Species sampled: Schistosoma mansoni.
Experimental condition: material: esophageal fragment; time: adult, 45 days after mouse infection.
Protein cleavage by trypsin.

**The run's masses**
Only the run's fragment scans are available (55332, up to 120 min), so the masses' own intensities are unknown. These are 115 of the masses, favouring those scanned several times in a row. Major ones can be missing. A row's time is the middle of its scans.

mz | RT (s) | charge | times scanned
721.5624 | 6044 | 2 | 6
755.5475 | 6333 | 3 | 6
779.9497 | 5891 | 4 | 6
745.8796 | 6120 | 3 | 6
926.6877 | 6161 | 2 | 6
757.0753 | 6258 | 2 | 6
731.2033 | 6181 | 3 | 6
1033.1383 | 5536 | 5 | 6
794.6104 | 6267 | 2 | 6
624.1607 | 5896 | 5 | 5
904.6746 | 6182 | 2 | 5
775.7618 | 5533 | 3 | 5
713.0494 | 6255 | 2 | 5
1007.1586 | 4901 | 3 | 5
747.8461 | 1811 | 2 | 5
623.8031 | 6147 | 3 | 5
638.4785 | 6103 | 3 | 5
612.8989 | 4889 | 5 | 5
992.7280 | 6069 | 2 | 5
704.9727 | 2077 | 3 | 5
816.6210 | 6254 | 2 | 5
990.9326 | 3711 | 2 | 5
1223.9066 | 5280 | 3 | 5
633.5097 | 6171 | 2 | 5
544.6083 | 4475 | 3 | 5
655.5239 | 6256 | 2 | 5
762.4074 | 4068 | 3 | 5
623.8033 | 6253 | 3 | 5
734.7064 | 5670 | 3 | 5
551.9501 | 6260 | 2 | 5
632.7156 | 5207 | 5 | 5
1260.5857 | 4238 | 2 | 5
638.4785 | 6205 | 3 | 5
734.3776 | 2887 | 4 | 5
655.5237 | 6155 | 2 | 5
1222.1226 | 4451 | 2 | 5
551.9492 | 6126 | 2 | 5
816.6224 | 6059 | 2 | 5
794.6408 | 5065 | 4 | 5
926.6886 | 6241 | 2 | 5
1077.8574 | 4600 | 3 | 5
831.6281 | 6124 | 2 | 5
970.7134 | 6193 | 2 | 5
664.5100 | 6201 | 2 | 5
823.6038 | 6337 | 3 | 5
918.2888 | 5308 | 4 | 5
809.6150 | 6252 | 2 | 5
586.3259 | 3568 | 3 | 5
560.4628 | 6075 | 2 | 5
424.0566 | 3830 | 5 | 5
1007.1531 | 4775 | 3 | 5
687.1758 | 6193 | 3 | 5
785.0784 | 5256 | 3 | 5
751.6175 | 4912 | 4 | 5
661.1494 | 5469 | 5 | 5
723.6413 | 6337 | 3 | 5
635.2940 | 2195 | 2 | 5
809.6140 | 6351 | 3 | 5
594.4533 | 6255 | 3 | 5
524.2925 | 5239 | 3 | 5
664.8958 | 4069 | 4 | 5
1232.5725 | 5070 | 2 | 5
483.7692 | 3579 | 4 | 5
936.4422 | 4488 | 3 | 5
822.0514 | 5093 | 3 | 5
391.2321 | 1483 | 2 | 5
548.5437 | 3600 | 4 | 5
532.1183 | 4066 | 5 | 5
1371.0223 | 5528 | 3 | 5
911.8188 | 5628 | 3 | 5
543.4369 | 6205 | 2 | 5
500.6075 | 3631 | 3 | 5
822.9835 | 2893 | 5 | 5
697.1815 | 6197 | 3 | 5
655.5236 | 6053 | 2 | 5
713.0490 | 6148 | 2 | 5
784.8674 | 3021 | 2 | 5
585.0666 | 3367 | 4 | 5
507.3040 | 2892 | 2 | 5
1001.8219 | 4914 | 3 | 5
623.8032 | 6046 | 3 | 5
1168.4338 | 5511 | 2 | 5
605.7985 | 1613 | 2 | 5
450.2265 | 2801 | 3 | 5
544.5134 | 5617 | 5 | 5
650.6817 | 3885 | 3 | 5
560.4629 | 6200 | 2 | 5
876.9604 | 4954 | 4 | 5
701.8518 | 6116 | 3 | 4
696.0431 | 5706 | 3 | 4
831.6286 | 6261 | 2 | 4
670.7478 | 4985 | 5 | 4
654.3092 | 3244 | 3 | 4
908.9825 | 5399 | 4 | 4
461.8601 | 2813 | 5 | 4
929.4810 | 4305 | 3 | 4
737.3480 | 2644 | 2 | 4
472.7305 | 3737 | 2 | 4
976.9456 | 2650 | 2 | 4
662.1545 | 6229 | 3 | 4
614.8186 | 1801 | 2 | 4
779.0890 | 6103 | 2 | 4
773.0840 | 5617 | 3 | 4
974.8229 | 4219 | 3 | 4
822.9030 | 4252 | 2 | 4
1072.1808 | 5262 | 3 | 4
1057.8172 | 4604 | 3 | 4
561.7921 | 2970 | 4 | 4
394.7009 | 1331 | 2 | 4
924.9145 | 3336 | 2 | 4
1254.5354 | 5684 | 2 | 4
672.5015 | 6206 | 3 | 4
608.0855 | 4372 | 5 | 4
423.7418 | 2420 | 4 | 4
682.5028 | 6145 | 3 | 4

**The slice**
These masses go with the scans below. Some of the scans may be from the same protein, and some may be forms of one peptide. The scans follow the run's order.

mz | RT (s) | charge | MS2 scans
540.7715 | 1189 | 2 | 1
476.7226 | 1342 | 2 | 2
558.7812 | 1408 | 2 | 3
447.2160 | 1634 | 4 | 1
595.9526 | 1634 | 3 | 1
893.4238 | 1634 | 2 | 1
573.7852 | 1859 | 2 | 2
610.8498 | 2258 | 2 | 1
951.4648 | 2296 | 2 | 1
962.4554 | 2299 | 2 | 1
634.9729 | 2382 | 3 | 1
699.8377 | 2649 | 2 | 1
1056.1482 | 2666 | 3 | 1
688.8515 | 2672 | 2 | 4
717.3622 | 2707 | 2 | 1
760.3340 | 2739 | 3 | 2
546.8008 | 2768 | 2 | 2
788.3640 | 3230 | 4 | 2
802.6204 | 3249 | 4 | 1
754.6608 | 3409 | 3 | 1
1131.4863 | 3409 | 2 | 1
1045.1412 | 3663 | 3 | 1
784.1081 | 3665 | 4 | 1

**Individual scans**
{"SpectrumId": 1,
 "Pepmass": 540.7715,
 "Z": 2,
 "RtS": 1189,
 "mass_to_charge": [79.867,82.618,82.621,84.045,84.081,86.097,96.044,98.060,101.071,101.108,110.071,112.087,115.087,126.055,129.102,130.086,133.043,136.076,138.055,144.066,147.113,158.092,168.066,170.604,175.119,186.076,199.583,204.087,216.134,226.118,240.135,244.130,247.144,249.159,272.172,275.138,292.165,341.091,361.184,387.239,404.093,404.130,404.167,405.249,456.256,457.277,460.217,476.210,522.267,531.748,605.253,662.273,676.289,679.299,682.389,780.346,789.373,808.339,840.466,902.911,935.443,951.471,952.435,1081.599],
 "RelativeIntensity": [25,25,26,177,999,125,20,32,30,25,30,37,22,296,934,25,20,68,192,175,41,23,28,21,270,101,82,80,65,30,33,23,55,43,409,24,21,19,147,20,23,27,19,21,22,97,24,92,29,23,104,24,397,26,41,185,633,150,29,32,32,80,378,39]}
Ions assigned: 175.12 is y1, 361.18 is y3, 476.21 is y4, 605.25 is y5, 676.29 is y6, 789.37 is y7, 952.44 is y8, 292.17 is b2, 405.25 is b3, 158.09 is y1-NH3, 275.14 is b2-NH3, 387.24 is b3-H2O, 101.11 is a1, 84.05 is immonium E-H2O, 84.08 is immonium K-NH3, 86.10 is immonium L/I, 112.09 is immonium R-NH3, 136.08 is immonium Y
Suggested sequence: KYIAEDADR
ID confidence: firm
Other contenders: none

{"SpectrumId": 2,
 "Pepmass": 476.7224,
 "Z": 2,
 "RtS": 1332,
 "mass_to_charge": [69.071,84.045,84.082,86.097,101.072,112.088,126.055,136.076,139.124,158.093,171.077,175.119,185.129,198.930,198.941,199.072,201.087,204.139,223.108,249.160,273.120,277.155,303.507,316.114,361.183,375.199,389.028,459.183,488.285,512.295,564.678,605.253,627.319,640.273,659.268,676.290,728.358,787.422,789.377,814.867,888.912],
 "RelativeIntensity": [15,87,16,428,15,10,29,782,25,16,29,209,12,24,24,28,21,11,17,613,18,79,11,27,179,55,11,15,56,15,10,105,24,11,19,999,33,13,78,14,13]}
Relative to scan 1, the neutral mass is about 128.10 Da lighter. The peaks in common include that scan's y1, y3, y5, y6 and y7. Shifted by that mass: that scan's b3 to 277.16 (b2 here).
Ions assigned: 175.12 is y1, 361.18 is y3, 605.25 is y5, 676.29 is y6, 789.38 is y7, 277.16 is b2, 158.09 is y1-NH3, 273.12 is y2-NH3, 459.18 is y4-NH3, 659.27 is y6-NH3, 249.16 is a2, 185.13 is internal IA, 201.09 is internal AE, 316.11 is internal AED, 84.05 is immonium E-H2O, 86.10 is immonium L/I, 112.09 is immonium R-NH3, 136.08 is immonium Y
Suggested sequence: YIAEDADR
ID confidence: firm
Other contenders: none

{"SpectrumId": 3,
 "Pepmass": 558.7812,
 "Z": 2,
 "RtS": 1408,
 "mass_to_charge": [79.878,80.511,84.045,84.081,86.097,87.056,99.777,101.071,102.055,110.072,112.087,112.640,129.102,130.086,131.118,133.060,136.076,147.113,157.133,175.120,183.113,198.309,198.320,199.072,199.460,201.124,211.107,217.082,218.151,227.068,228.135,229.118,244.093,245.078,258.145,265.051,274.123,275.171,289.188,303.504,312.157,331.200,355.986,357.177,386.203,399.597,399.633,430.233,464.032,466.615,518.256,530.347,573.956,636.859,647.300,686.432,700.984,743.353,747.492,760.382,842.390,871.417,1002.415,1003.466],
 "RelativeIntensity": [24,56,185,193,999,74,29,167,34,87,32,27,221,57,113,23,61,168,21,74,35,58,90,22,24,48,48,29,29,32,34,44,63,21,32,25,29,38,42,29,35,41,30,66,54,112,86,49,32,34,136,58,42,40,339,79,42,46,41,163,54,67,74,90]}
Ions assigned: 147.11 is y1, 275.17 is y2, 518.26 is y4, 647.30 is y5, 760.38 is y6, 1003.47 is y8, 229.12 is b2, 357.18 is b3, 842.39 is b7, 129.10 is y1-H2O, 130.09 is y1-NH3, 258.15 is y2-NH3, 386.20 is y3-NH3, 743.35 is y6-NH3, 871.42 is y7-NH3, 211.11 is b2-H2O, 201.12 is a2, 217.08 is internal ED-CO, 227.07 is internal ED-H2O, 244.09 is internal N[Deamidated]Q, 245.08 is internal ED, 84.05 is immonium E-H2O, 84.08 is immonium K-NH3, 86.10 is immonium L/I, 101.07 is immonium Q, 102.06 is immonium E
Suggested sequence: LN[Deamidated]QLEDQQK
ID confidence: good
Other contenders: LNQ[Deamidated]LEDQQK (speculative)
The peaks do not settle the modification site.

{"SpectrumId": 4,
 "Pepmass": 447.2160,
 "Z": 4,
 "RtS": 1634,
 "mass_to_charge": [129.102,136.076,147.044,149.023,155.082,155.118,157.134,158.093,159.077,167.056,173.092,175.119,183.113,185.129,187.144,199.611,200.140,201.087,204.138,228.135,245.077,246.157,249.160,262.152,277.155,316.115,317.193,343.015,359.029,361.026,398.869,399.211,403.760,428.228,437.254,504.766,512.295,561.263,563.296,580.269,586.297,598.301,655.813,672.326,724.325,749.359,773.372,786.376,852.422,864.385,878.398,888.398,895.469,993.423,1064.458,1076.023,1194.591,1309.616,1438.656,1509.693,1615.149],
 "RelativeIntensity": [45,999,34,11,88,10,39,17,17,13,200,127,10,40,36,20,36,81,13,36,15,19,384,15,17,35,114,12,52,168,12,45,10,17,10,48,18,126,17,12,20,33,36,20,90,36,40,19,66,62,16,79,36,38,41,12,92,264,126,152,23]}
Against scan 2, this peptide measures about 833.40 Da heavier. The peaks in common include that scan's b2 and y1. Moved by the same mass: that scan's y3 to 1194.59 (y10 here), y5 to 1438.66 (y12 here), y6 to 1509.69 (y13 here).
Ions assigned: 175.12 is y1, 246.16 is y2, 317.19 is y3, 561.26 is y5, 724.33 is y6, 852.42 is y7, 504.77 is y8++, 1194.59 is y10, 398.87 is y10+++, 1309.62 is y11, 1438.66 is y12, 1509.69 is y13, 277.16 is b2, 158.09 is y1-NH3, 428.23 is y4-H2O, 249.16 is a2, 157.13 is internal IA-CO, 173.09 is internal AE-CO, 185.13 is internal IA, 201.09 is internal AE, 245.08 is internal ED, 316.12 is internal AED, 563.30 is internal DRKY, 136.08 is immonium Y
Suggested sequence: YIAEDADRKYDEAAR
ID confidence: firm
Other contenders: none

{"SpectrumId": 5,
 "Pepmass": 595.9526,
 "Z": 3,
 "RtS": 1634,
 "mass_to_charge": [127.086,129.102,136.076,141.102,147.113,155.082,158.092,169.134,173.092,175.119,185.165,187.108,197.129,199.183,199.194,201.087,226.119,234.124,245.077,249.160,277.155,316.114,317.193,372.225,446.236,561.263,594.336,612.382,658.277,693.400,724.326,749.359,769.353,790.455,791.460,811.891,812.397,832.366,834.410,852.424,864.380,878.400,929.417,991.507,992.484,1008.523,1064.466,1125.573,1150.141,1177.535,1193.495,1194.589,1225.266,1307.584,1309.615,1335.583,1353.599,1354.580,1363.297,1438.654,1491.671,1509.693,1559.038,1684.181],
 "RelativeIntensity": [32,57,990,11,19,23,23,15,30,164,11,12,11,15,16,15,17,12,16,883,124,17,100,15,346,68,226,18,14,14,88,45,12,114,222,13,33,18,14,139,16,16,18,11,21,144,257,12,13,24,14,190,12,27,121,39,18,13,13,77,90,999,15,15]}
Same neutral mass as scan 4, in a different charge state and at about the same time. Shared peaks include scan 4's y3, y5, y6, y7, y10, y11, y12 and y13.
Ions assigned: 175.12 is y1, 317.19 is y3, 446.24 is y4, 561.26 is y5, 724.33 is y6, 852.42 is y7, 1008.52 is y8, 1194.59 is y10, 1309.62 is y11, 1438.65 is y12, 1509.69 is y13, 811.89 is y14++, 277.16 is b2, 158.09 is y1-NH3, 834.41 is y7-H2O, 1491.67 is y13-H2O, 249.16 is a2, 173.09 is internal AE-CO, 201.09 is internal AE, 245.08 is internal ED, 316.11 is internal AED, 136.08 is immonium Y
Suggested sequence: YIAEDADRKYDEAAR
ID confidence: firm
Other contenders: none

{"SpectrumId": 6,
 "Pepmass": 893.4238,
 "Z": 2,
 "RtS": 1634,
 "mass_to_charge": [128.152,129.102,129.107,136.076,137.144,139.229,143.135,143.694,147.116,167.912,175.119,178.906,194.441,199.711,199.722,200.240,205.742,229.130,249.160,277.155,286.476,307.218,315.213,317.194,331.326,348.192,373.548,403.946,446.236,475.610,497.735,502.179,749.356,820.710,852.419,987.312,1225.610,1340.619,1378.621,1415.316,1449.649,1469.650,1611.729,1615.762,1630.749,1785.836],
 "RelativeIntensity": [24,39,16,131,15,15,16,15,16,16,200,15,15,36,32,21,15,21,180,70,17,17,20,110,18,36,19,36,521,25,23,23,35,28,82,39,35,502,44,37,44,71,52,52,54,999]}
The same neutral mass as scan 4, in a different charge state and at about the same time. Recurring here: that scan's b2, y1, y3 and y7.
Ions assigned: 175.12 is y1, 317.19 is y3, 446.24 is y4, 852.42 is y7, 277.16 is b2, 348.19 is b3, 1340.62 is b11, 1469.65 is b12, 1611.73 is b14, 229.13 is y2-NH3, 249.16 is a2, 1785.84 is precursor, 136.08 is immonium Y
Suggested sequence: YIAEDADRKYDEAAR
ID confidence: good
Other contenders: none

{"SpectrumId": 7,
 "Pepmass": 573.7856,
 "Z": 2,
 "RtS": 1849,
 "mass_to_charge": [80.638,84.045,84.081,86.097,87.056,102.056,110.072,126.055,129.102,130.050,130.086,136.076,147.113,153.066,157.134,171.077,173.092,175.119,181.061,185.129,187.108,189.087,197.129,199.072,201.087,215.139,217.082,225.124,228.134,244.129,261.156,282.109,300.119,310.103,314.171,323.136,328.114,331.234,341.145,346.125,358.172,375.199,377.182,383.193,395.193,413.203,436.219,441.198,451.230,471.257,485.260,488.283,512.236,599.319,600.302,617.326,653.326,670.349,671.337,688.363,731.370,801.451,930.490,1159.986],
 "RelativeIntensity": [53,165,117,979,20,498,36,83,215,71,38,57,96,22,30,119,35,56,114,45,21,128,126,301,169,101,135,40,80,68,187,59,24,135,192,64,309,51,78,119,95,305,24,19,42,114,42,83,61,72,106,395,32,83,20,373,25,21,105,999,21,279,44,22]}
Ions assigned: 147.11 is y1, 261.16 is y2, 375.20 is y3, 488.28 is y4, 617.33 is y5, 688.36 is y6, 801.45 is y7, 930.49 is y8, 217.08 is b2, 346.13 is b3, 129.10 is y1-H2O, 130.09 is y1-NH3, 244.13 is y2-NH3, 358.17 is y3-NH3, 471.26 is y4-NH3, 599.32 is y5-H2O, 600.30 is y5-NH3, 670.35 is y6-H2O, 671.34 is y6-NH3, 199.07 is b2-H2O, 328.11 is b3-H2O, 441.20 is b4-H2O, 512.24 is b5-H2O, 102.06 is a1, 189.09 is a2, 157.13 is internal IA-CO, 173.09 is internal AE-CO, 185.13 is internal IA, 201.09 is internal AE, 228.13 is internal LN, 314.17 is internal EIA, 84.05 is immonium E-H2O, 84.08 is immonium K-NH3, 86.10 is immonium L/I, 87.06 is immonium N
Suggested sequence: ESEIAELNNK
ID confidence: firm
Other contenders: none

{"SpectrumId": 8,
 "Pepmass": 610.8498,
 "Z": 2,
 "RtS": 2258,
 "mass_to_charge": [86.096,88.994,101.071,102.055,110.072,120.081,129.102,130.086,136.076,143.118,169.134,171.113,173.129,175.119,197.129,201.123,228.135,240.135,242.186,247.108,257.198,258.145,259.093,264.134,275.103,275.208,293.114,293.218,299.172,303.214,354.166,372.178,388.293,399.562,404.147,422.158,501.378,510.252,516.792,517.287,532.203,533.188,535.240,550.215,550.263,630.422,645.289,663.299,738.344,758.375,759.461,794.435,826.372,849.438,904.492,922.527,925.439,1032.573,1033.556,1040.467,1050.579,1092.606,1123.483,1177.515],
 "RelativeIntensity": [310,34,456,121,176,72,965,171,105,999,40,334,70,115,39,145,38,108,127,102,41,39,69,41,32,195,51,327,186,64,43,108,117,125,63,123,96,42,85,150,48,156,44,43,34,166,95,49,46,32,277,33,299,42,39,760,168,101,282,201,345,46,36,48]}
Ions assigned: 275.21 is y2, 388.29 is y3, 501.38 is y4, 630.42 is y5, 759.46 is y6, 922.53 is y7, 1050.58 is y8, 171.11 is b2, 299.17 is b3, 129.10 is y1-H2O, 130.09 is y1-NH3, 257.20 is y2-H2O, 1032.57 is y8-H2O, 1033.56 is y8-NH3, 516.79 is y8-H2O++, 517.29 is y8-NH3++, 143.12 is a2, 228.14 is internal VQ, 242.19 is internal LK, 259.09 is internal EE, 275.10 is internal YE-H2O, 293.11 is internal YE, 354.17 is internal EEL-H2O, 372.18 is internal EEL, 404.15 is internal YEE-H2O, 422.16 is internal YEE, 535.24 is internal YEEL, 550.22 is internal QYEE, 86.10 is immonium L/I, 101.07 is immonium Q, 102.06 is immonium E, 136.08 is immonium Y
Suggested sequence: AVQYEELLKK
ID confidence: firm
Other contenders: none

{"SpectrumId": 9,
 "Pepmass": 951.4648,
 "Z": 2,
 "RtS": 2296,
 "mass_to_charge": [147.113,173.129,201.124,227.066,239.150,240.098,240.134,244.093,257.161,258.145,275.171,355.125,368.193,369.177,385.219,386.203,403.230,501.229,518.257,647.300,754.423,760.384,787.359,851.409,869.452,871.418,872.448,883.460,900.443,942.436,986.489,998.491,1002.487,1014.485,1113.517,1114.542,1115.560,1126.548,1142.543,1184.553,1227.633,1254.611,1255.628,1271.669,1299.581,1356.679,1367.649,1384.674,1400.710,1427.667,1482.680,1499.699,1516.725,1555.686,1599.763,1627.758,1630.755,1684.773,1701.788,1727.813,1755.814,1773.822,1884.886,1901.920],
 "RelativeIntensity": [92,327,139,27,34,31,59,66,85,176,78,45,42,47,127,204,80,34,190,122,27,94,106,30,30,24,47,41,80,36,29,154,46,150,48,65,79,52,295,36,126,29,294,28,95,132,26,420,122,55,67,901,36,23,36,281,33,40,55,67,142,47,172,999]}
Relative to scan 3, the neutral mass is about 785.37 Da heavier. The peaks in common include scan 3's y1, y2, y4, y5 and y6. Shifted by that mass: that scan's b2 to 1014.49 (b9 here), b3 to 1142.54 (b10 here), b7 to 1627.76 (b14 here).
Ions assigned: 147.11 is y1, 275.17 is y2, 403.23 is y3, 518.26 is y4, 647.30 is y5, 760.38 is y6, 1002.49 is y8, 1271.67 is y10, 1400.71 is y11, 1630.76 is y13, 851.41 is y14++, 201.12 is b2, 787.36 is b7, 900.44 is b8, 1014.49 is b9, 1142.54 is b10, 1255.63 is b11, 1384.67 is b12, 1499.70 is b13, 1627.76 is b14, 1755.81 is b15, 257.16 is y2-H2O, 258.15 is y2-NH3, 385.22 is y3-H2O, 386.20 is y3-NH3, 501.23 is y4-NH3, 871.42 is y7-NH3, 1684.77 is y14-NH3, 369.18 is b4-H2O, 1367.65 is b12-NH3, 1482.68 is b13-NH3, 173.13 is a2, 872.45 is a8, 986.49 is a9, 1227.63 is a11, 1356.68 is a12, 1599.76 is a14, 1727.81 is a15, 1901.92 is precursor, 244.09 is internal DQ
Suggested sequence: SIADDERLNQLEDQQK
ID confidence: firm
Other contenders: none

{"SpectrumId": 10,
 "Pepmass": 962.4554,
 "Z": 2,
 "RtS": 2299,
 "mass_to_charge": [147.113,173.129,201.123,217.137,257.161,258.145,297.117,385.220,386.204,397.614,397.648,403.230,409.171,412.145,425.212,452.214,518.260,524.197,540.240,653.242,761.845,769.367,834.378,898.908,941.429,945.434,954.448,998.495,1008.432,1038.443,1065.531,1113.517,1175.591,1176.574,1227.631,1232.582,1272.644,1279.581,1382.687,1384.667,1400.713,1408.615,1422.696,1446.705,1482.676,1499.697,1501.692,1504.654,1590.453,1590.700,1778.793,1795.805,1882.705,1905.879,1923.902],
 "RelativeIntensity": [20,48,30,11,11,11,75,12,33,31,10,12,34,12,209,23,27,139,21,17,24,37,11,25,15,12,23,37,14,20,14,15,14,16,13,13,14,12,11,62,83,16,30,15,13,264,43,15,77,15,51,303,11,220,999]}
Ions assigned: 147.11 is y1, 403.23 is y3, 518.26 is y4, 1400.71 is y11, 201.12 is b2, 409.17 is b4, 524.20 is b5, 653.24 is b6, 257.16 is y2-H2O, 258.15 is y2-NH3, 385.22 is y3-H2O, 386.20 is y3-NH3, 1504.65 is b13-NH3, 173.13 is a2, 1923.90 is precursor
Suggested sequence: SIADDERLNQLEDQQK with a sodium ion in place of a proton (+21.982 Da); the site is not settled
ID confidence: tentative
Other contenders: none

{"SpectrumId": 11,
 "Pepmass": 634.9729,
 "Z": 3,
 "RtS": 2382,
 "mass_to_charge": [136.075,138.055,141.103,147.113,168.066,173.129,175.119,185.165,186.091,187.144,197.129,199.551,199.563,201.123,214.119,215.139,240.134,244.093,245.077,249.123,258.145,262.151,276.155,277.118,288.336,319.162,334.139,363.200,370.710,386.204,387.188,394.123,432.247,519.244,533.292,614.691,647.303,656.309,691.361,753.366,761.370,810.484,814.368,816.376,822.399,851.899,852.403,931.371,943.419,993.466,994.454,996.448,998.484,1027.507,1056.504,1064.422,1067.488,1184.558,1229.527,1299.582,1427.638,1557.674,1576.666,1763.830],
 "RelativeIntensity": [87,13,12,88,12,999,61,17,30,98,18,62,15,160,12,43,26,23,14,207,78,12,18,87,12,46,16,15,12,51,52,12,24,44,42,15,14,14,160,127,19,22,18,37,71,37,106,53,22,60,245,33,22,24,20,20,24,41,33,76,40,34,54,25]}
Relative to scan 9, this peptide measures about 0.98 Da heavier. Recurring here: scan 9's b2 and y1. Shifted by that mass, divided by the ion's charge: scan 9's y2 to 276.16, y4 to 519.24, y6 to 761.37, y14++ to 851.90.
Ions assigned: 147.11 is y1, 276.16 is y2, 519.24 is y4, 761.37 is y6, 816.38 is y13++, 851.90 is y14++, 201.12 is b2, 387.19 is b4, 814.37 is b14++, 258.15 is y2-H2O, 386.20 is y3-H2O, 173.13 is a2
Suggested sequence: SIADDERLNQLEDQQ[Deamidated]K
ID confidence: good
Other contenders: none

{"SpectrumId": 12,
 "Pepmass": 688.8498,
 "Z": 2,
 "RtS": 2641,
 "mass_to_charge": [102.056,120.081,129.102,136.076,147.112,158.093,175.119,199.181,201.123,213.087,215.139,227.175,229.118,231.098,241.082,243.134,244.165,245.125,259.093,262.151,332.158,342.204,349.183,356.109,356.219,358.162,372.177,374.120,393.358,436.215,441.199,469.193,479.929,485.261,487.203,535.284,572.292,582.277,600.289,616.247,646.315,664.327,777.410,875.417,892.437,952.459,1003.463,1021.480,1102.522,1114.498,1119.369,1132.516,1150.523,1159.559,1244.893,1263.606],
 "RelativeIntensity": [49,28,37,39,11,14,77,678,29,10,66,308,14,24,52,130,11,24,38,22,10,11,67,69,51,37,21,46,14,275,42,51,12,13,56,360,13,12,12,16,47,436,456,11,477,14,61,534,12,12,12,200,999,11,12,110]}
Ions assigned: 175.12 is y1, 262.15 is y2, 349.18 is y3, 436.22 is y4, 535.28 is y5, 664.33 is y6, 777.41 is y7, 892.44 is y8, 1021.48 is y9, 1150.52 is y10, 1263.61 is y11, 227.18 is b2, 356.22 is b3, 485.26 is b4, 600.29 is b5, 158.09 is y1-NH3, 245.13 is y2-NH3, 332.16 is y3-NH3, 646.32 is y6-H2O, 875.42 is y8-NH3, 1003.46 is y9-H2O, 1132.52 is y10-H2O, 582.28 is b5-H2O, 199.18 is a2, 572.29 is a5, 201.12 is internal DL-CO, 215.14 is internal LE-CO, 229.12 is internal DL, 231.10 is internal EE-CO, 241.08 is internal EE-H2O, 243.13 is internal LE, 259.09 is internal EE, 342.20 is internal LEV, 356.11 is internal EED-H2O, 358.16 is internal EDL, 372.18 is internal LEE, 374.12 is internal EED, 487.20 is internal LEED, 102.06 is immonium E
Suggested sequence: LLEEDLEVSSSR
ID confidence: firm
Other contenders: none

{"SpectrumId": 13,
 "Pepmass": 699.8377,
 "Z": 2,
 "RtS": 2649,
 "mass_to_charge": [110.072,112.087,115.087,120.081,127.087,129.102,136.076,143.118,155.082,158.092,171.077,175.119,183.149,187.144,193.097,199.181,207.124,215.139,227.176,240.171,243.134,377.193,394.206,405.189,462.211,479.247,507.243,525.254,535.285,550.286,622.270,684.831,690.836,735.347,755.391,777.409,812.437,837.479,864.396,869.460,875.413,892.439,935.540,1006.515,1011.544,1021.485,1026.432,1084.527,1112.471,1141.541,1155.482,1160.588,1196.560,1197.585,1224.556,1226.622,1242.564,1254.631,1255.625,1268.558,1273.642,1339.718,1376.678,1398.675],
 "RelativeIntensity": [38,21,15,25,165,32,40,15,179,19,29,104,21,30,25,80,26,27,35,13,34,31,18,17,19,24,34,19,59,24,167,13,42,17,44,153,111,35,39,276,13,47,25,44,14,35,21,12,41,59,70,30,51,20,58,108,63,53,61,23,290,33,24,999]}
Against scan 12, this peptide measures about 21.98 Da heavier. Shared peaks include scan 12's b2, y1, y5, y7, y8 and y9. Shifted by that mass: scan 12's b4 to 507.24, b5 to 622.27.
Ions assigned: 175.12 is y1, 535.29 is y5, 777.41 is y7, 892.44 is y8, 1021.49 is y9, 227.18 is b2, 507.24 is b4, 622.27 is b5, 735.35 is b6, 864.40 is b7, 1224.56 is b11, 158.09 is y1-NH3, 875.41 is y8-NH3, 1155.48 is y10-NH3, 1268.56 is y11-NH3, 199.18 is a2, 479.25 is a4, 1196.56 is a11, 690.84 is precursor-H2O++, 1398.68 is precursor, 112.09 is immonium R-NH3
Suggested sequence: LLEEDLEVSSSR + a sodium ion in place of a proton (+21.982 Da) (site open)
ID confidence: good
Other contenders: none

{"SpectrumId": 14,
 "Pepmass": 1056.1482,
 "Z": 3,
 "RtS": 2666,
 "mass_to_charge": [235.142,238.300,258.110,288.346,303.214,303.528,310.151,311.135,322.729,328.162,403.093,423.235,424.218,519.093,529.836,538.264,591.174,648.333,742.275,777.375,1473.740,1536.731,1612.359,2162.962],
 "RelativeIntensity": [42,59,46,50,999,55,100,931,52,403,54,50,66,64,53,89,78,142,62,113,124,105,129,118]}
Ions assigned: 303.21 is y2, 648.33 is y5, 777.38 is y6, 1536.73 is y12, 328.16 is b3, 310.15 is b3-H2O, 311.14 is b3-NH3, 423.24 is b4-H2O, 424.22 is b4-NH3, 538.26 is b5-H2O, 258.11 is internal QE
Suggested sequence: QAQIDC[Carbamidomethyl]DEAQETLQEQM[Oxidation]NKLEETDKR
ID confidence: tentative
Other contenders: none

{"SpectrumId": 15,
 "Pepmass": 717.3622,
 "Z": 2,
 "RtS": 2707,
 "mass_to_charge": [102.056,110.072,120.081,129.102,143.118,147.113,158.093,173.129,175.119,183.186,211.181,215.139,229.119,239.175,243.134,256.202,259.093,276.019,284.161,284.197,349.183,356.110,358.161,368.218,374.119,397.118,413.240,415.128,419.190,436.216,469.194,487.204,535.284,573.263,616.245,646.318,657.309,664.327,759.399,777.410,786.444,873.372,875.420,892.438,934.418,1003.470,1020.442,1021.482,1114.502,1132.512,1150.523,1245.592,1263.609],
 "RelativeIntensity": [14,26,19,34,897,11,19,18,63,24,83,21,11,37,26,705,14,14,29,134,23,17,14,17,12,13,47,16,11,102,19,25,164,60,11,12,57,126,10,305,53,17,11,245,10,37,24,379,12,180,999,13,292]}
Against scan 12, the neutral mass is about 57.02 Da heavier. Recurring here: scan 12's y4, y5, y6, y7, y8, y9, y10 and y11. Shifted by that mass: that scan's b2 to 284.20, b3 to 413.24, b5 to 657.31.
Ions assigned: 175.12 is y1, 349.18 is y3, 436.22 is y4, 535.28 is y5, 664.33 is y6, 777.41 is y7, 892.44 is y8, 1021.48 is y9, 1150.52 is y10, 1263.61 is y11, 284.20 is b2, 413.24 is b3, 657.31 is b5, 158.09 is y1-NH3, 419.19 is y4-NH3, 646.32 is y6-H2O, 759.40 is y7-H2O, 1003.47 is y9-H2O, 1132.51 is y10-H2O, 1245.59 is y11-H2O, 143.12 is a1, 256.20 is a2, 215.14 is internal LE-CO, 229.12 is internal DL, 243.13 is internal LE, 259.09 is internal EE, 356.11 is internal EED-H2O, 358.16 is internal EDL, 374.12 is internal EED, 487.20 is internal LEED, 102.06 is immonium E
Suggested sequence: [Carbamidomethyl]-LLEEDLEVSSSR
ID confidence: good
Other contenders: none

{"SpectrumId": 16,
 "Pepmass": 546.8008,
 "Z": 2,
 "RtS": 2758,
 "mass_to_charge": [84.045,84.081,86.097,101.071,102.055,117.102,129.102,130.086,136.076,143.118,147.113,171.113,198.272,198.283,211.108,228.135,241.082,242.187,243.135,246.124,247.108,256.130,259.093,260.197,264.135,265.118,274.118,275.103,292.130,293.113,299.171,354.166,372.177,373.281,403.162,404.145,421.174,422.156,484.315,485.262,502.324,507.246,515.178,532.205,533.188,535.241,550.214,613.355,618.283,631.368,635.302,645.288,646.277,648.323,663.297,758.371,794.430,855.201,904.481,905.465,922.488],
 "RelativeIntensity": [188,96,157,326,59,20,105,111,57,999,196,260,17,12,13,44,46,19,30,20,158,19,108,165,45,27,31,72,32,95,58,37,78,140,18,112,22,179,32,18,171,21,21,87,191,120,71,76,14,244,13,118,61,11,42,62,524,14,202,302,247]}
Against scan 8, the neutral mass is about 128.10 Da lighter. Shared peaks include that scan's b2 and b3. Shifted by that mass: scan 8's y2 to 147.11 (y1 here), y3 to 260.20 (y2 here), y4 to 373.28 (y3 here), y5 to 502.32 (y4 here), y6 to 631.37 (y5 here).
Ions assigned: 147.11 is y1, 260.20 is y2, 373.28 is y3, 502.32 is y4, 631.37 is y5, 794.43 is y6, 922.49 is y7, 171.11 is b2, 299.17 is b3, 129.10 is y1-H2O, 130.09 is y1-NH3, 242.19 is y2-H2O, 484.32 is y4-H2O, 613.36 is y5-H2O, 904.48 is y7-H2O, 905.47 is y7-NH3, 143.12 is a2, 228.14 is internal VQ, 241.08 is internal EE-H2O, 243.14 is internal EL, 259.09 is internal EE, 264.14 is internal QY-CO, 265.12 is internal YE-CO, 275.10 is internal YE-H2O, 292.13 is internal QY, 293.11 is internal YE, 354.17 is internal EEL-H2O, 372.18 is internal EEL, 403.16 is internal QYE-H2O, 404.15 is internal YEE-H2O, 421.17 is internal QYE, 422.16 is internal YEE, 485.26 is internal EELL, 535.24 is internal YEEL, 550.21 is internal QYEE, 84.05 is immonium E-H2O, 84.08 is immonium K-NH3, 86.10 is immonium L/I, 101.07 is immonium Q, 102.06 is immonium E, 136.08 is immonium Y
Suggested sequence: AVQYEELLK
ID confidence: firm
Other contenders: none

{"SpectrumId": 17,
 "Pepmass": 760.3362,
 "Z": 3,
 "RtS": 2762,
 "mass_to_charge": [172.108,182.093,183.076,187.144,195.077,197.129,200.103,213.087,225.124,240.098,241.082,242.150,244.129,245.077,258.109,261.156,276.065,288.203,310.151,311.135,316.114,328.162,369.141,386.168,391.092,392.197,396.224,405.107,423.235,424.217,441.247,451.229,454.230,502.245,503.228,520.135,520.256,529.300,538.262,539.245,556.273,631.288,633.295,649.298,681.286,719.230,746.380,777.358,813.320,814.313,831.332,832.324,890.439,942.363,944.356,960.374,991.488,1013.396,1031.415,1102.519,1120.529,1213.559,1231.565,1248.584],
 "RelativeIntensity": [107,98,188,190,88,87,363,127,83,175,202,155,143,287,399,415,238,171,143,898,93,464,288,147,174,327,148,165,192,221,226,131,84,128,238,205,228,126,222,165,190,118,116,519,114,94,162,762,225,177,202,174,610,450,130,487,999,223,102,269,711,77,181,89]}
Ions assigned: 261.16 is y2, 392.20 is y3, 520.26 is y4, 649.30 is y5, 777.36 is y6, 890.44 is y7, 991.49 is y8, 1120.53 is y9, 1248.58 is y10, 200.10 is b2, 328.16 is b3, 441.25 is b4, 556.27 is b5, 831.33 is b7, 960.37 is b8, 1031.42 is b9, 244.13 is y2-NH3, 502.25 is y4-H2O, 503.23 is y4-NH3, 631.29 is y5-H2O, 1102.52 is y9-H2O, 1231.57 is y10-NH3, 182.09 is b2-H2O, 183.08 is b2-NH3, 310.15 is b3-H2O, 311.14 is b3-NH3, 423.24 is b4-H2O, 424.22 is b4-NH3, 538.26 is b5-H2O, 539.25 is b5-NH3, 813.32 is b7-H2O, 942.36 is b8-H2O, 1013.40 is b9-H2O, 172.11 is a2, 240.10 is internal QE-H2O, 242.15 is internal QI, 245.08 is internal DE, 258.11 is internal QE, 276.07 is internal DC[Carbamidomethyl], 316.11 is internal DEA, 386.17 is internal QEQ, 391.09 is internal DC[Carbamidomethyl]D, 405.11 is internal C[Carbamidomethyl]DE, 520.14 is internal DC[Carbamidomethyl]DE
Suggested sequence: QAQIDC[Carbamidomethyl]DEAQETLQEQMNK
ID confidence: firm
Other contenders: none

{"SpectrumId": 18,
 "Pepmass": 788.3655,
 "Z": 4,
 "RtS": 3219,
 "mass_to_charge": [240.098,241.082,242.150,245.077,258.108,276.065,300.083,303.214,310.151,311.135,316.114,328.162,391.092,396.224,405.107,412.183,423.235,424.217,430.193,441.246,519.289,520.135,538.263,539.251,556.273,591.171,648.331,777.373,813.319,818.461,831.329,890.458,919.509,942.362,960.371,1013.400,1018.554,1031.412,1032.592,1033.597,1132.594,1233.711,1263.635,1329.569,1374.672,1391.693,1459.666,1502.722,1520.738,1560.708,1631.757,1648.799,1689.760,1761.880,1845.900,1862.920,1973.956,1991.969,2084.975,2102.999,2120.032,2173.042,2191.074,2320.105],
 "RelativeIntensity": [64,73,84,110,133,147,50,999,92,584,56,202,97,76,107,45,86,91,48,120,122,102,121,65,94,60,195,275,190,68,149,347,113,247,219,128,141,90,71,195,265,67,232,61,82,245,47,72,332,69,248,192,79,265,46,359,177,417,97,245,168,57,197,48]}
Relative to scan 17, this peptide measures about 871.45 Da heavier. The peaks in common include that scan's b3, b4, b5, b7, b8 and b9. Shifted by that mass: that scan's y2 to 1132.59 (y9 here), y3 to 1263.64 (y10 here), y4 to 1391.69 (y11 here), y5 to 1520.74 (y12 here), y6 to 1648.80 (y13 here).
Ions assigned: 303.21 is y2, 519.29 is y4, 648.33 is y5, 777.37 is y6, 890.46 is y7, 1018.55 is y8, 1132.59 is y9, 1263.64 is y10, 1391.69 is y11, 1520.74 is y12, 1648.80 is y13, 1761.88 is y14, 1862.92 is y15, 1991.97 is y16, 2120.03 is y17, 2191.07 is y18, 2320.11 is y19, 328.16 is b3, 441.25 is b4, 556.27 is b5, 831.33 is b7, 960.37 is b8, 1031.41 is b9, 1374.67 is y11-NH3, 1502.72 is y12-H2O, 1631.76 is y13-NH3, 1845.90 is y15-NH3, 1973.96 is y16-H2O, 2103.00 is y17-NH3, 2173.04 is y18-H2O, 310.15 is b3-H2O, 311.14 is b3-NH3, 423.24 is b4-H2O, 424.22 is b4-NH3, 538.26 is b5-H2O, 539.25 is b5-NH3, 813.32 is b7-H2O, 942.36 is b8-H2O, 1013.40 is b9-H2O, 240.10 is internal QE-H2O, 242.15 is internal QI, 245.08 is internal DE, 258.11 is internal QE, 276.07 is internal DC[Carbamidomethyl], 316.11 is internal DEA, 391.09 is internal DC[Carbamidomethyl]D, 405.11 is internal C[Carbamidomethyl]DE, 520.14 is internal DC[Carbamidomethyl]DE
Suggested sequence: QAQIDC[Carbamidomethyl]DEAQETLQEQMNKLEETDKR
ID confidence: firm
Other contenders: none
Likely also present: VDQSILTGESVSVIK, charge 2, m/z 787.94; its peaks: 430.19 is b4, 818.46 is y8, 919.51 is y9, 1032.59 is y10

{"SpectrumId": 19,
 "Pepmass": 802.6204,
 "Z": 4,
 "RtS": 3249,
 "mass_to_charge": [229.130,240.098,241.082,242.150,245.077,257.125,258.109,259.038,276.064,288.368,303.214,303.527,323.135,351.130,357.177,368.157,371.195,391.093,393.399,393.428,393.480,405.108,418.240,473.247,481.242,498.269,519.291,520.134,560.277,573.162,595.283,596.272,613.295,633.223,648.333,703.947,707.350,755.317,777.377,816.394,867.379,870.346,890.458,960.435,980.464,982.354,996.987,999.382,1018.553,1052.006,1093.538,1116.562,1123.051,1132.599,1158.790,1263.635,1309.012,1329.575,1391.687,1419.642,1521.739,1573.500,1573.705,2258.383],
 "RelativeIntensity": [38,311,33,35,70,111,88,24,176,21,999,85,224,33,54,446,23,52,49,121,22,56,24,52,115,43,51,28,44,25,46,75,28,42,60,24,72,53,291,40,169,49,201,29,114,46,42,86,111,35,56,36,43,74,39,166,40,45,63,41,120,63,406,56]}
Ions assigned: 303.21 is y2, 418.24 is y3, 519.29 is y4, 648.33 is y5, 777.38 is y6, 890.46 is y7, 1018.55 is y8, 1132.60 is y9, 1263.64 is y10, 1391.69 is y11, 707.35 is y17+++, 257.13 is b2, 498.27 is b4, 613.30 is b5, 816.39 is y13-NH3++, 1052.01 is y17-NH3++, 240.10 is b2-NH3, 368.16 is b3-NH3, 481.24 is b4-NH3, 595.28 is b5-H2O, 596.27 is b5-NH3, 755.32 is b6-H2O, 870.35 is b7-H2O, 999.38 is b8-H2O, 229.13 is a2, 242.15 is internal QI, 245.08 is internal DE, 258.11 is internal QE, 276.06 is internal DC[Carbamidomethyl], 357.18 is internal QID, 371.20 is internal LQE, 391.09 is internal DC[Carbamidomethyl]D, 405.11 is internal C[Carbamidomethyl]DE, 520.13 is internal DC[Carbamidomethyl]DE
Suggested sequence: [Carbamidomethyl]-QAQIDC[Carbamidomethyl]DEAQETLQEQMNKLEETDKR
ID confidence: speculative
Other contenders: none

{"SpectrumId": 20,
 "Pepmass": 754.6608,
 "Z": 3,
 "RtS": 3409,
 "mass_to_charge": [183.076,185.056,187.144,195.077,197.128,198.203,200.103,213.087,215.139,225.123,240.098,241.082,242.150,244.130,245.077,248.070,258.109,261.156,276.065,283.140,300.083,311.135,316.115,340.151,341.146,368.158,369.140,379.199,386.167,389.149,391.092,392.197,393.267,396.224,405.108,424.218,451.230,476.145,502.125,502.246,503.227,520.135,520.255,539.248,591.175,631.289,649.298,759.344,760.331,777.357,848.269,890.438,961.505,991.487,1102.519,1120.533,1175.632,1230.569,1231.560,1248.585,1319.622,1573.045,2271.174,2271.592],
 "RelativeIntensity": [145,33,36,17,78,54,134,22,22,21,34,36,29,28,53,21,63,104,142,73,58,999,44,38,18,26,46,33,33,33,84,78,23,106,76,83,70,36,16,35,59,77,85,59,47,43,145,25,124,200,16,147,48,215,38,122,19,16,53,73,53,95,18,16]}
Relative to scan 17, this peptide measures about 17.03 Da lighter. The peaks in common include scan 17's y3, y4, y5, y6, y7, y8, y9 and y10. Shifted by that mass: that scan's b2 to 183.08, b3 to 311.14, b4 to 424.22, b5 to 539.25.
Ions assigned: 261.16 is y2, 392.20 is y3, 520.26 is y4, 649.30 is y5, 777.36 is y6, 890.44 is y7, 991.49 is y8, 1120.53 is y9, 1248.59 is y10, 1319.62 is y11, 183.08 is b2, 311.14 is b3, 424.22 is b4, 539.25 is b5, 244.13 is y2-NH3, 502.25 is y4-H2O, 503.23 is y4-NH3, 631.29 is y5-H2O, 759.34 is y6-H2O, 760.33 is y6-NH3, 1102.52 is y9-H2O, 1230.57 is y10-H2O, 1231.56 is y10-NH3, 283.14 is a3, 396.22 is a4, 187.14 is internal TL-CO, 197.13 is internal TL-H2O, 200.10 is internal AQ, 215.14 is internal TL, 240.10 is internal QE-H2O, 242.15 is internal QI, 245.08 is internal DE, 248.07 is internal DC[Carbamidomethyl]-CO, 258.11 is internal QE, 276.07 is internal DC[Carbamidomethyl], 316.12 is internal DEA, 368.16 is internal QEQ-H2O, 386.17 is internal QEQ, 389.15 is internal IDC[Carbamidomethyl], 391.09 is internal DC[Carbamidomethyl]D, 405.11 is internal C[Carbamidomethyl]DE, 476.15 is internal C[Carbamidomethyl]DEA, 520.14 is internal DC[Carbamidomethyl]DE
Suggested sequence: [Gln->pyro-Glu]-QAQIDC[Carbamidomethyl]DEAQETLQEQMNK
ID confidence: firm
Other contenders: none

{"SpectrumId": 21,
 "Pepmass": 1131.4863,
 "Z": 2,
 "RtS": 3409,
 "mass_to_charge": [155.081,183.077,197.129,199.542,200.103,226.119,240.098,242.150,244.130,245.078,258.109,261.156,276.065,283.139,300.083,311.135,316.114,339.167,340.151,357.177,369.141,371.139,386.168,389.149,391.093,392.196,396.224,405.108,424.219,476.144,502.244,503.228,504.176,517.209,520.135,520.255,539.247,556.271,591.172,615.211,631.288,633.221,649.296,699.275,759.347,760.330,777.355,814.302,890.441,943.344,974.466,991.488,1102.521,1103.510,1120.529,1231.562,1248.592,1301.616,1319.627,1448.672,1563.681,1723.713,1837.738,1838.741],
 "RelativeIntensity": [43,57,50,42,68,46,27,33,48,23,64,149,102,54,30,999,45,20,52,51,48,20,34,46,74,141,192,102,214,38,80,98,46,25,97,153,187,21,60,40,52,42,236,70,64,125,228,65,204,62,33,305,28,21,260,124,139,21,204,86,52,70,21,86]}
The same neutral mass as scan 20, at another charge and at about the same time. Recurring here: that scan's y4, y5, y6, y7, y8, y9, y10 and y11.
Ions assigned: 261.16 is y2, 392.20 is y3, 520.26 is y4, 649.30 is y5, 777.36 is y6, 890.44 is y7, 991.49 is y8, 1120.53 is y9, 1248.59 is y10, 1319.63 is y11, 1448.67 is y12, 1563.68 is y13, 1723.71 is y14, 1838.74 is y15, 183.08 is b2, 311.14 is b3, 424.22 is b4, 539.25 is b5, 699.28 is b6, 814.30 is b7, 943.34 is b8, 244.13 is y2-NH3, 502.24 is y4-H2O, 503.23 is y4-NH3, 631.29 is y5-H2O, 759.35 is y6-H2O, 760.33 is y6-NH3, 974.47 is y8-NH3, 1102.52 is y9-H2O, 1103.51 is y9-NH3, 1231.56 is y10-NH3, 1301.62 is y11-H2O, 155.08 is a2, 283.14 is a3, 396.22 is a4, 200.10 is internal AQ, 240.10 is internal QE-H2O, 242.15 is internal QI, 245.08 is internal DE, 258.11 is internal QE, 276.07 is internal DC[Carbamidomethyl], 316.11 is internal DEA, 357.18 is internal QID, 386.17 is internal QEQ, 389.15 is internal IDC[Carbamidomethyl], 391.09 is internal DC[Carbamidomethyl]D, 405.11 is internal C[Carbamidomethyl]DE, 476.14 is internal C[Carbamidomethyl]DEA, 504.18 is internal IDC[Carbamidomethyl]D, 517.21 is internal QIDC[Carbamidomethyl], 520.14 is internal DC[Carbamidomethyl]DE
Suggested sequence: [Gln->pyro-Glu]-QAQIDC[Carbamidomethyl]DEAQETLQEQMNK
ID confidence: firm
Other contenders: none

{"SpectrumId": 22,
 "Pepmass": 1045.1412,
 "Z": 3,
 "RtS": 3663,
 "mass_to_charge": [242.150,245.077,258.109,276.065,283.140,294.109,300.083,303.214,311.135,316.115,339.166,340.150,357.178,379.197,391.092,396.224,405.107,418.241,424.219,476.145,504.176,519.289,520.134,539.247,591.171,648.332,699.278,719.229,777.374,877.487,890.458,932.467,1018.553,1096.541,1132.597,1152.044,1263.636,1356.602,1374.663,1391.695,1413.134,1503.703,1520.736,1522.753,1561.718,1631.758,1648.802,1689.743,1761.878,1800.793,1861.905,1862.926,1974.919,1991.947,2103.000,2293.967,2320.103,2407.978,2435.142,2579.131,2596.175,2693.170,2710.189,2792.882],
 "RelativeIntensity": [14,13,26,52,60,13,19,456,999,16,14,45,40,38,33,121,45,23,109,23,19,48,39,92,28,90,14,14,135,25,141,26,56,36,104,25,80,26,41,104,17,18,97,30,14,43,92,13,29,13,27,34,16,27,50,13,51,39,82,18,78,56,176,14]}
Against scan 18, the neutral mass is about 17.03 Da lighter. The peaks in common include scan 18's y9, y10, y11, y12, y13, y14, y15 and y19. Shifted by that mass: that scan's b3 to 311.14, b4 to 424.22, b5 to 539.25.
Ions assigned: 303.21 is y2, 418.24 is y3, 519.29 is y4, 648.33 is y5, 777.37 is y6, 890.46 is y7, 1018.55 is y8, 1132.60 is y9, 1263.64 is y10, 1391.70 is y11, 1520.74 is y12, 1648.80 is y13, 1761.88 is y14, 1862.93 is y15, 2320.10 is y19, 2435.14 is y20, 2710.19 is y22, 311.14 is b3, 424.22 is b4, 539.25 is b5, 699.28 is b6, 1374.66 is y11-NH3, 1503.70 is y12-NH3, 1631.76 is y13-NH3, 2103.00 is y17-NH3, 1152.04 is y19-NH3++, 2693.17 is y22-NH3, 294.11 is b3-NH3, 283.14 is a3, 396.22 is a4, 242.15 is internal QI, 245.08 is internal DE, 258.11 is internal QE, 276.07 is internal DC[Carbamidomethyl], 316.12 is internal DEA, 357.18 is internal QID, 391.09 is internal DC[Carbamidomethyl]D, 405.11 is internal C[Carbamidomethyl]DE, 476.15 is internal C[Carbamidomethyl]DEA, 504.18 is internal IDC[Carbamidomethyl]D, 520.13 is internal DC[Carbamidomethyl]DE
Suggested sequence: [Gln->pyro-Glu]-QAQIDC[Carbamidomethyl]DEAQETLQEQMNKLEETDKR
ID confidence: firm
Other contenders: none

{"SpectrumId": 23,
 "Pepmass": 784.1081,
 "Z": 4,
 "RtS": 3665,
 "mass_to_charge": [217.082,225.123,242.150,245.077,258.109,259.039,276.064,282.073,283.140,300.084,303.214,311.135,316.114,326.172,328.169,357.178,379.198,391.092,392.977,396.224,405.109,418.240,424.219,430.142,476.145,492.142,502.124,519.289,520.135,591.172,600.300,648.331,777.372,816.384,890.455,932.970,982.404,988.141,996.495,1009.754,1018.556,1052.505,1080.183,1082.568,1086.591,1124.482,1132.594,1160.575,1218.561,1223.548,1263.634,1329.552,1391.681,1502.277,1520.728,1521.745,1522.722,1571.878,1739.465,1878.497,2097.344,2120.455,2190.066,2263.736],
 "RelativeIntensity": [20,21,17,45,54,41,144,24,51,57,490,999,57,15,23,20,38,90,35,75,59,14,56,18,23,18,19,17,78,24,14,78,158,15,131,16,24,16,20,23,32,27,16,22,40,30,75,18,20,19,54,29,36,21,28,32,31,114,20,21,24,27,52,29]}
Same neutral mass as scan 22, at another charge and at about the same time. Shared peaks include that scan's y4, y5, y6, y7, y8, y9, y10 and y12.
Ions assigned: 303.21 is y2, 418.24 is y3, 519.29 is y4, 648.33 is y5, 777.37 is y6, 890.46 is y7, 1018.56 is y8, 1132.59 is y9, 1263.63 is y10, 1520.73 is y12, 996.50 is y16++, 311.14 is b3, 424.22 is b4, 816.38 is y13-NH3++, 283.14 is a3, 396.22 is a4, 217.08 is internal TD, 242.15 is internal QI, 245.08 is internal DE, 258.11 is internal QE, 276.06 is internal DC[Carbamidomethyl], 316.11 is internal DEA, 357.18 is internal QID, 391.09 is internal DC[Carbamidomethyl]D, 405.11 is internal C[Carbamidomethyl]DE, 476.15 is internal C[Carbamidomethyl]DEA, 520.14 is internal DC[Carbamidomethyl]DE
Suggested sequence: [Gln->pyro-Glu]-QAQIDC[Carbamidomethyl]DEAQETLQEQMNKLEETDKR
ID confidence: firm
Other contenders: none

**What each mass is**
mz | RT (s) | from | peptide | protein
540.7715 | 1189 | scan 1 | KYIAEDADR | Tropomyosin-1 (P42637)
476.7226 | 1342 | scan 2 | YIAEDADR | Tropomyosin-1 (P42637)
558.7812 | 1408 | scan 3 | LN[Deamidated]QLEDQQK (site uncertain) | Tropomyosin-1 (P42637)
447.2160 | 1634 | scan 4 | YIAEDADRKYDEAAR | Tropomyosin-1 (P42637)
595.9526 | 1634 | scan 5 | YIAEDADRKYDEAAR | Tropomyosin-1 (P42637)
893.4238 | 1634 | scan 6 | YIAEDADRKYDEAAR | Tropomyosin-1 (P42637)
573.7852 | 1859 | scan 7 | ESEIAELNNK | Tropomyosin-1 (P42637)
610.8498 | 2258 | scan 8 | AVQYEELLKK | Tropomyosin-1 (P42637)
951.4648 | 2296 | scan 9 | SIADDERLNQLEDQQK | Tropomyosin-1 (P42637)
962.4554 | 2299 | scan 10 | SIADDERLNQLEDQQK, carrying a sodium ion in place of a proton (+21.982 Da) at an undetermined site (only a guess) | Tropomyosin-1 (P42637), if the peptide is right
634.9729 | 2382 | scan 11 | SIADDERLNQLEDQQ[Deamidated]K | Tropomyosin-1 (P42637)
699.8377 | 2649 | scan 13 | LLEEDLEVSSSR with a sodium ion in place of a proton (+21.982 Da); the site is not settled | Tropomyosin-1 (P42637)
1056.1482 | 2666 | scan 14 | QAQIDC[Carbamidomethyl]DEAQETLQEQM[Oxidation]NKLEETDKR (uncertain) | Tropomyosin-1 (P42637), if the peptide is right
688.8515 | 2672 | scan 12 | LLEEDLEVSSSR | Tropomyosin-1 (P42637)
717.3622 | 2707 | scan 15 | [Carbamidomethyl]-LLEEDLEVSSSR | Tropomyosin-1 (P42637)
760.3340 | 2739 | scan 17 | QAQIDC[Carbamidomethyl]DEAQETLQEQMNK | Tropomyosin-1 (P42637)
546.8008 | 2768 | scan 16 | AVQYEELLK | Tropomyosin-1 (P42637)
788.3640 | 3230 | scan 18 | QAQIDC[Carbamidomethyl]DEAQETLQEQMNKLEETDKR | Tropomyosin-1 (P42637)
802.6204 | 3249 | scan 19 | [Carbamidomethyl]-QAQIDC[Carbamidomethyl]DEAQETLQEQMNKLEETDKR (only a guess) | Tropomyosin-1 (P42637), if the peptide is right
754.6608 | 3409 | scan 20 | [Gln->pyro-Glu]-QAQIDC[Carbamidomethyl]DEAQETLQEQMNK | Tropomyosin-1 (P42637)
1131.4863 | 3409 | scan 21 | [Gln->pyro-Glu]-QAQIDC[Carbamidomethyl]DEAQETLQEQMNK | Tropomyosin-1 (P42637)
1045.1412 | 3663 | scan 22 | [Gln->pyro-Glu]-QAQIDC[Carbamidomethyl]DEAQETLQEQMNKLEETDKR | Tropomyosin-1 (P42637)
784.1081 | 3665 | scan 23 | [Gln->pyro-Glu]-QAQIDC[Carbamidomethyl]DEAQETLQEQMNKLEETDKR | Tropomyosin-1 (P42637)

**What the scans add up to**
- Scans 1, 2, 3, 4, 5, 6, 7, 8, 9, 11, 12, 13, 15, 16, 17, 18, 20, 21, 22 and 23: 11 peptides of Tropomyosin-1 (P42637). These scans cover residues 22-31, 40-49, 52-77, 94-105, 134-149 and 152-167 of its 284 residues. Scans 10, 14 and 19 may belong here too.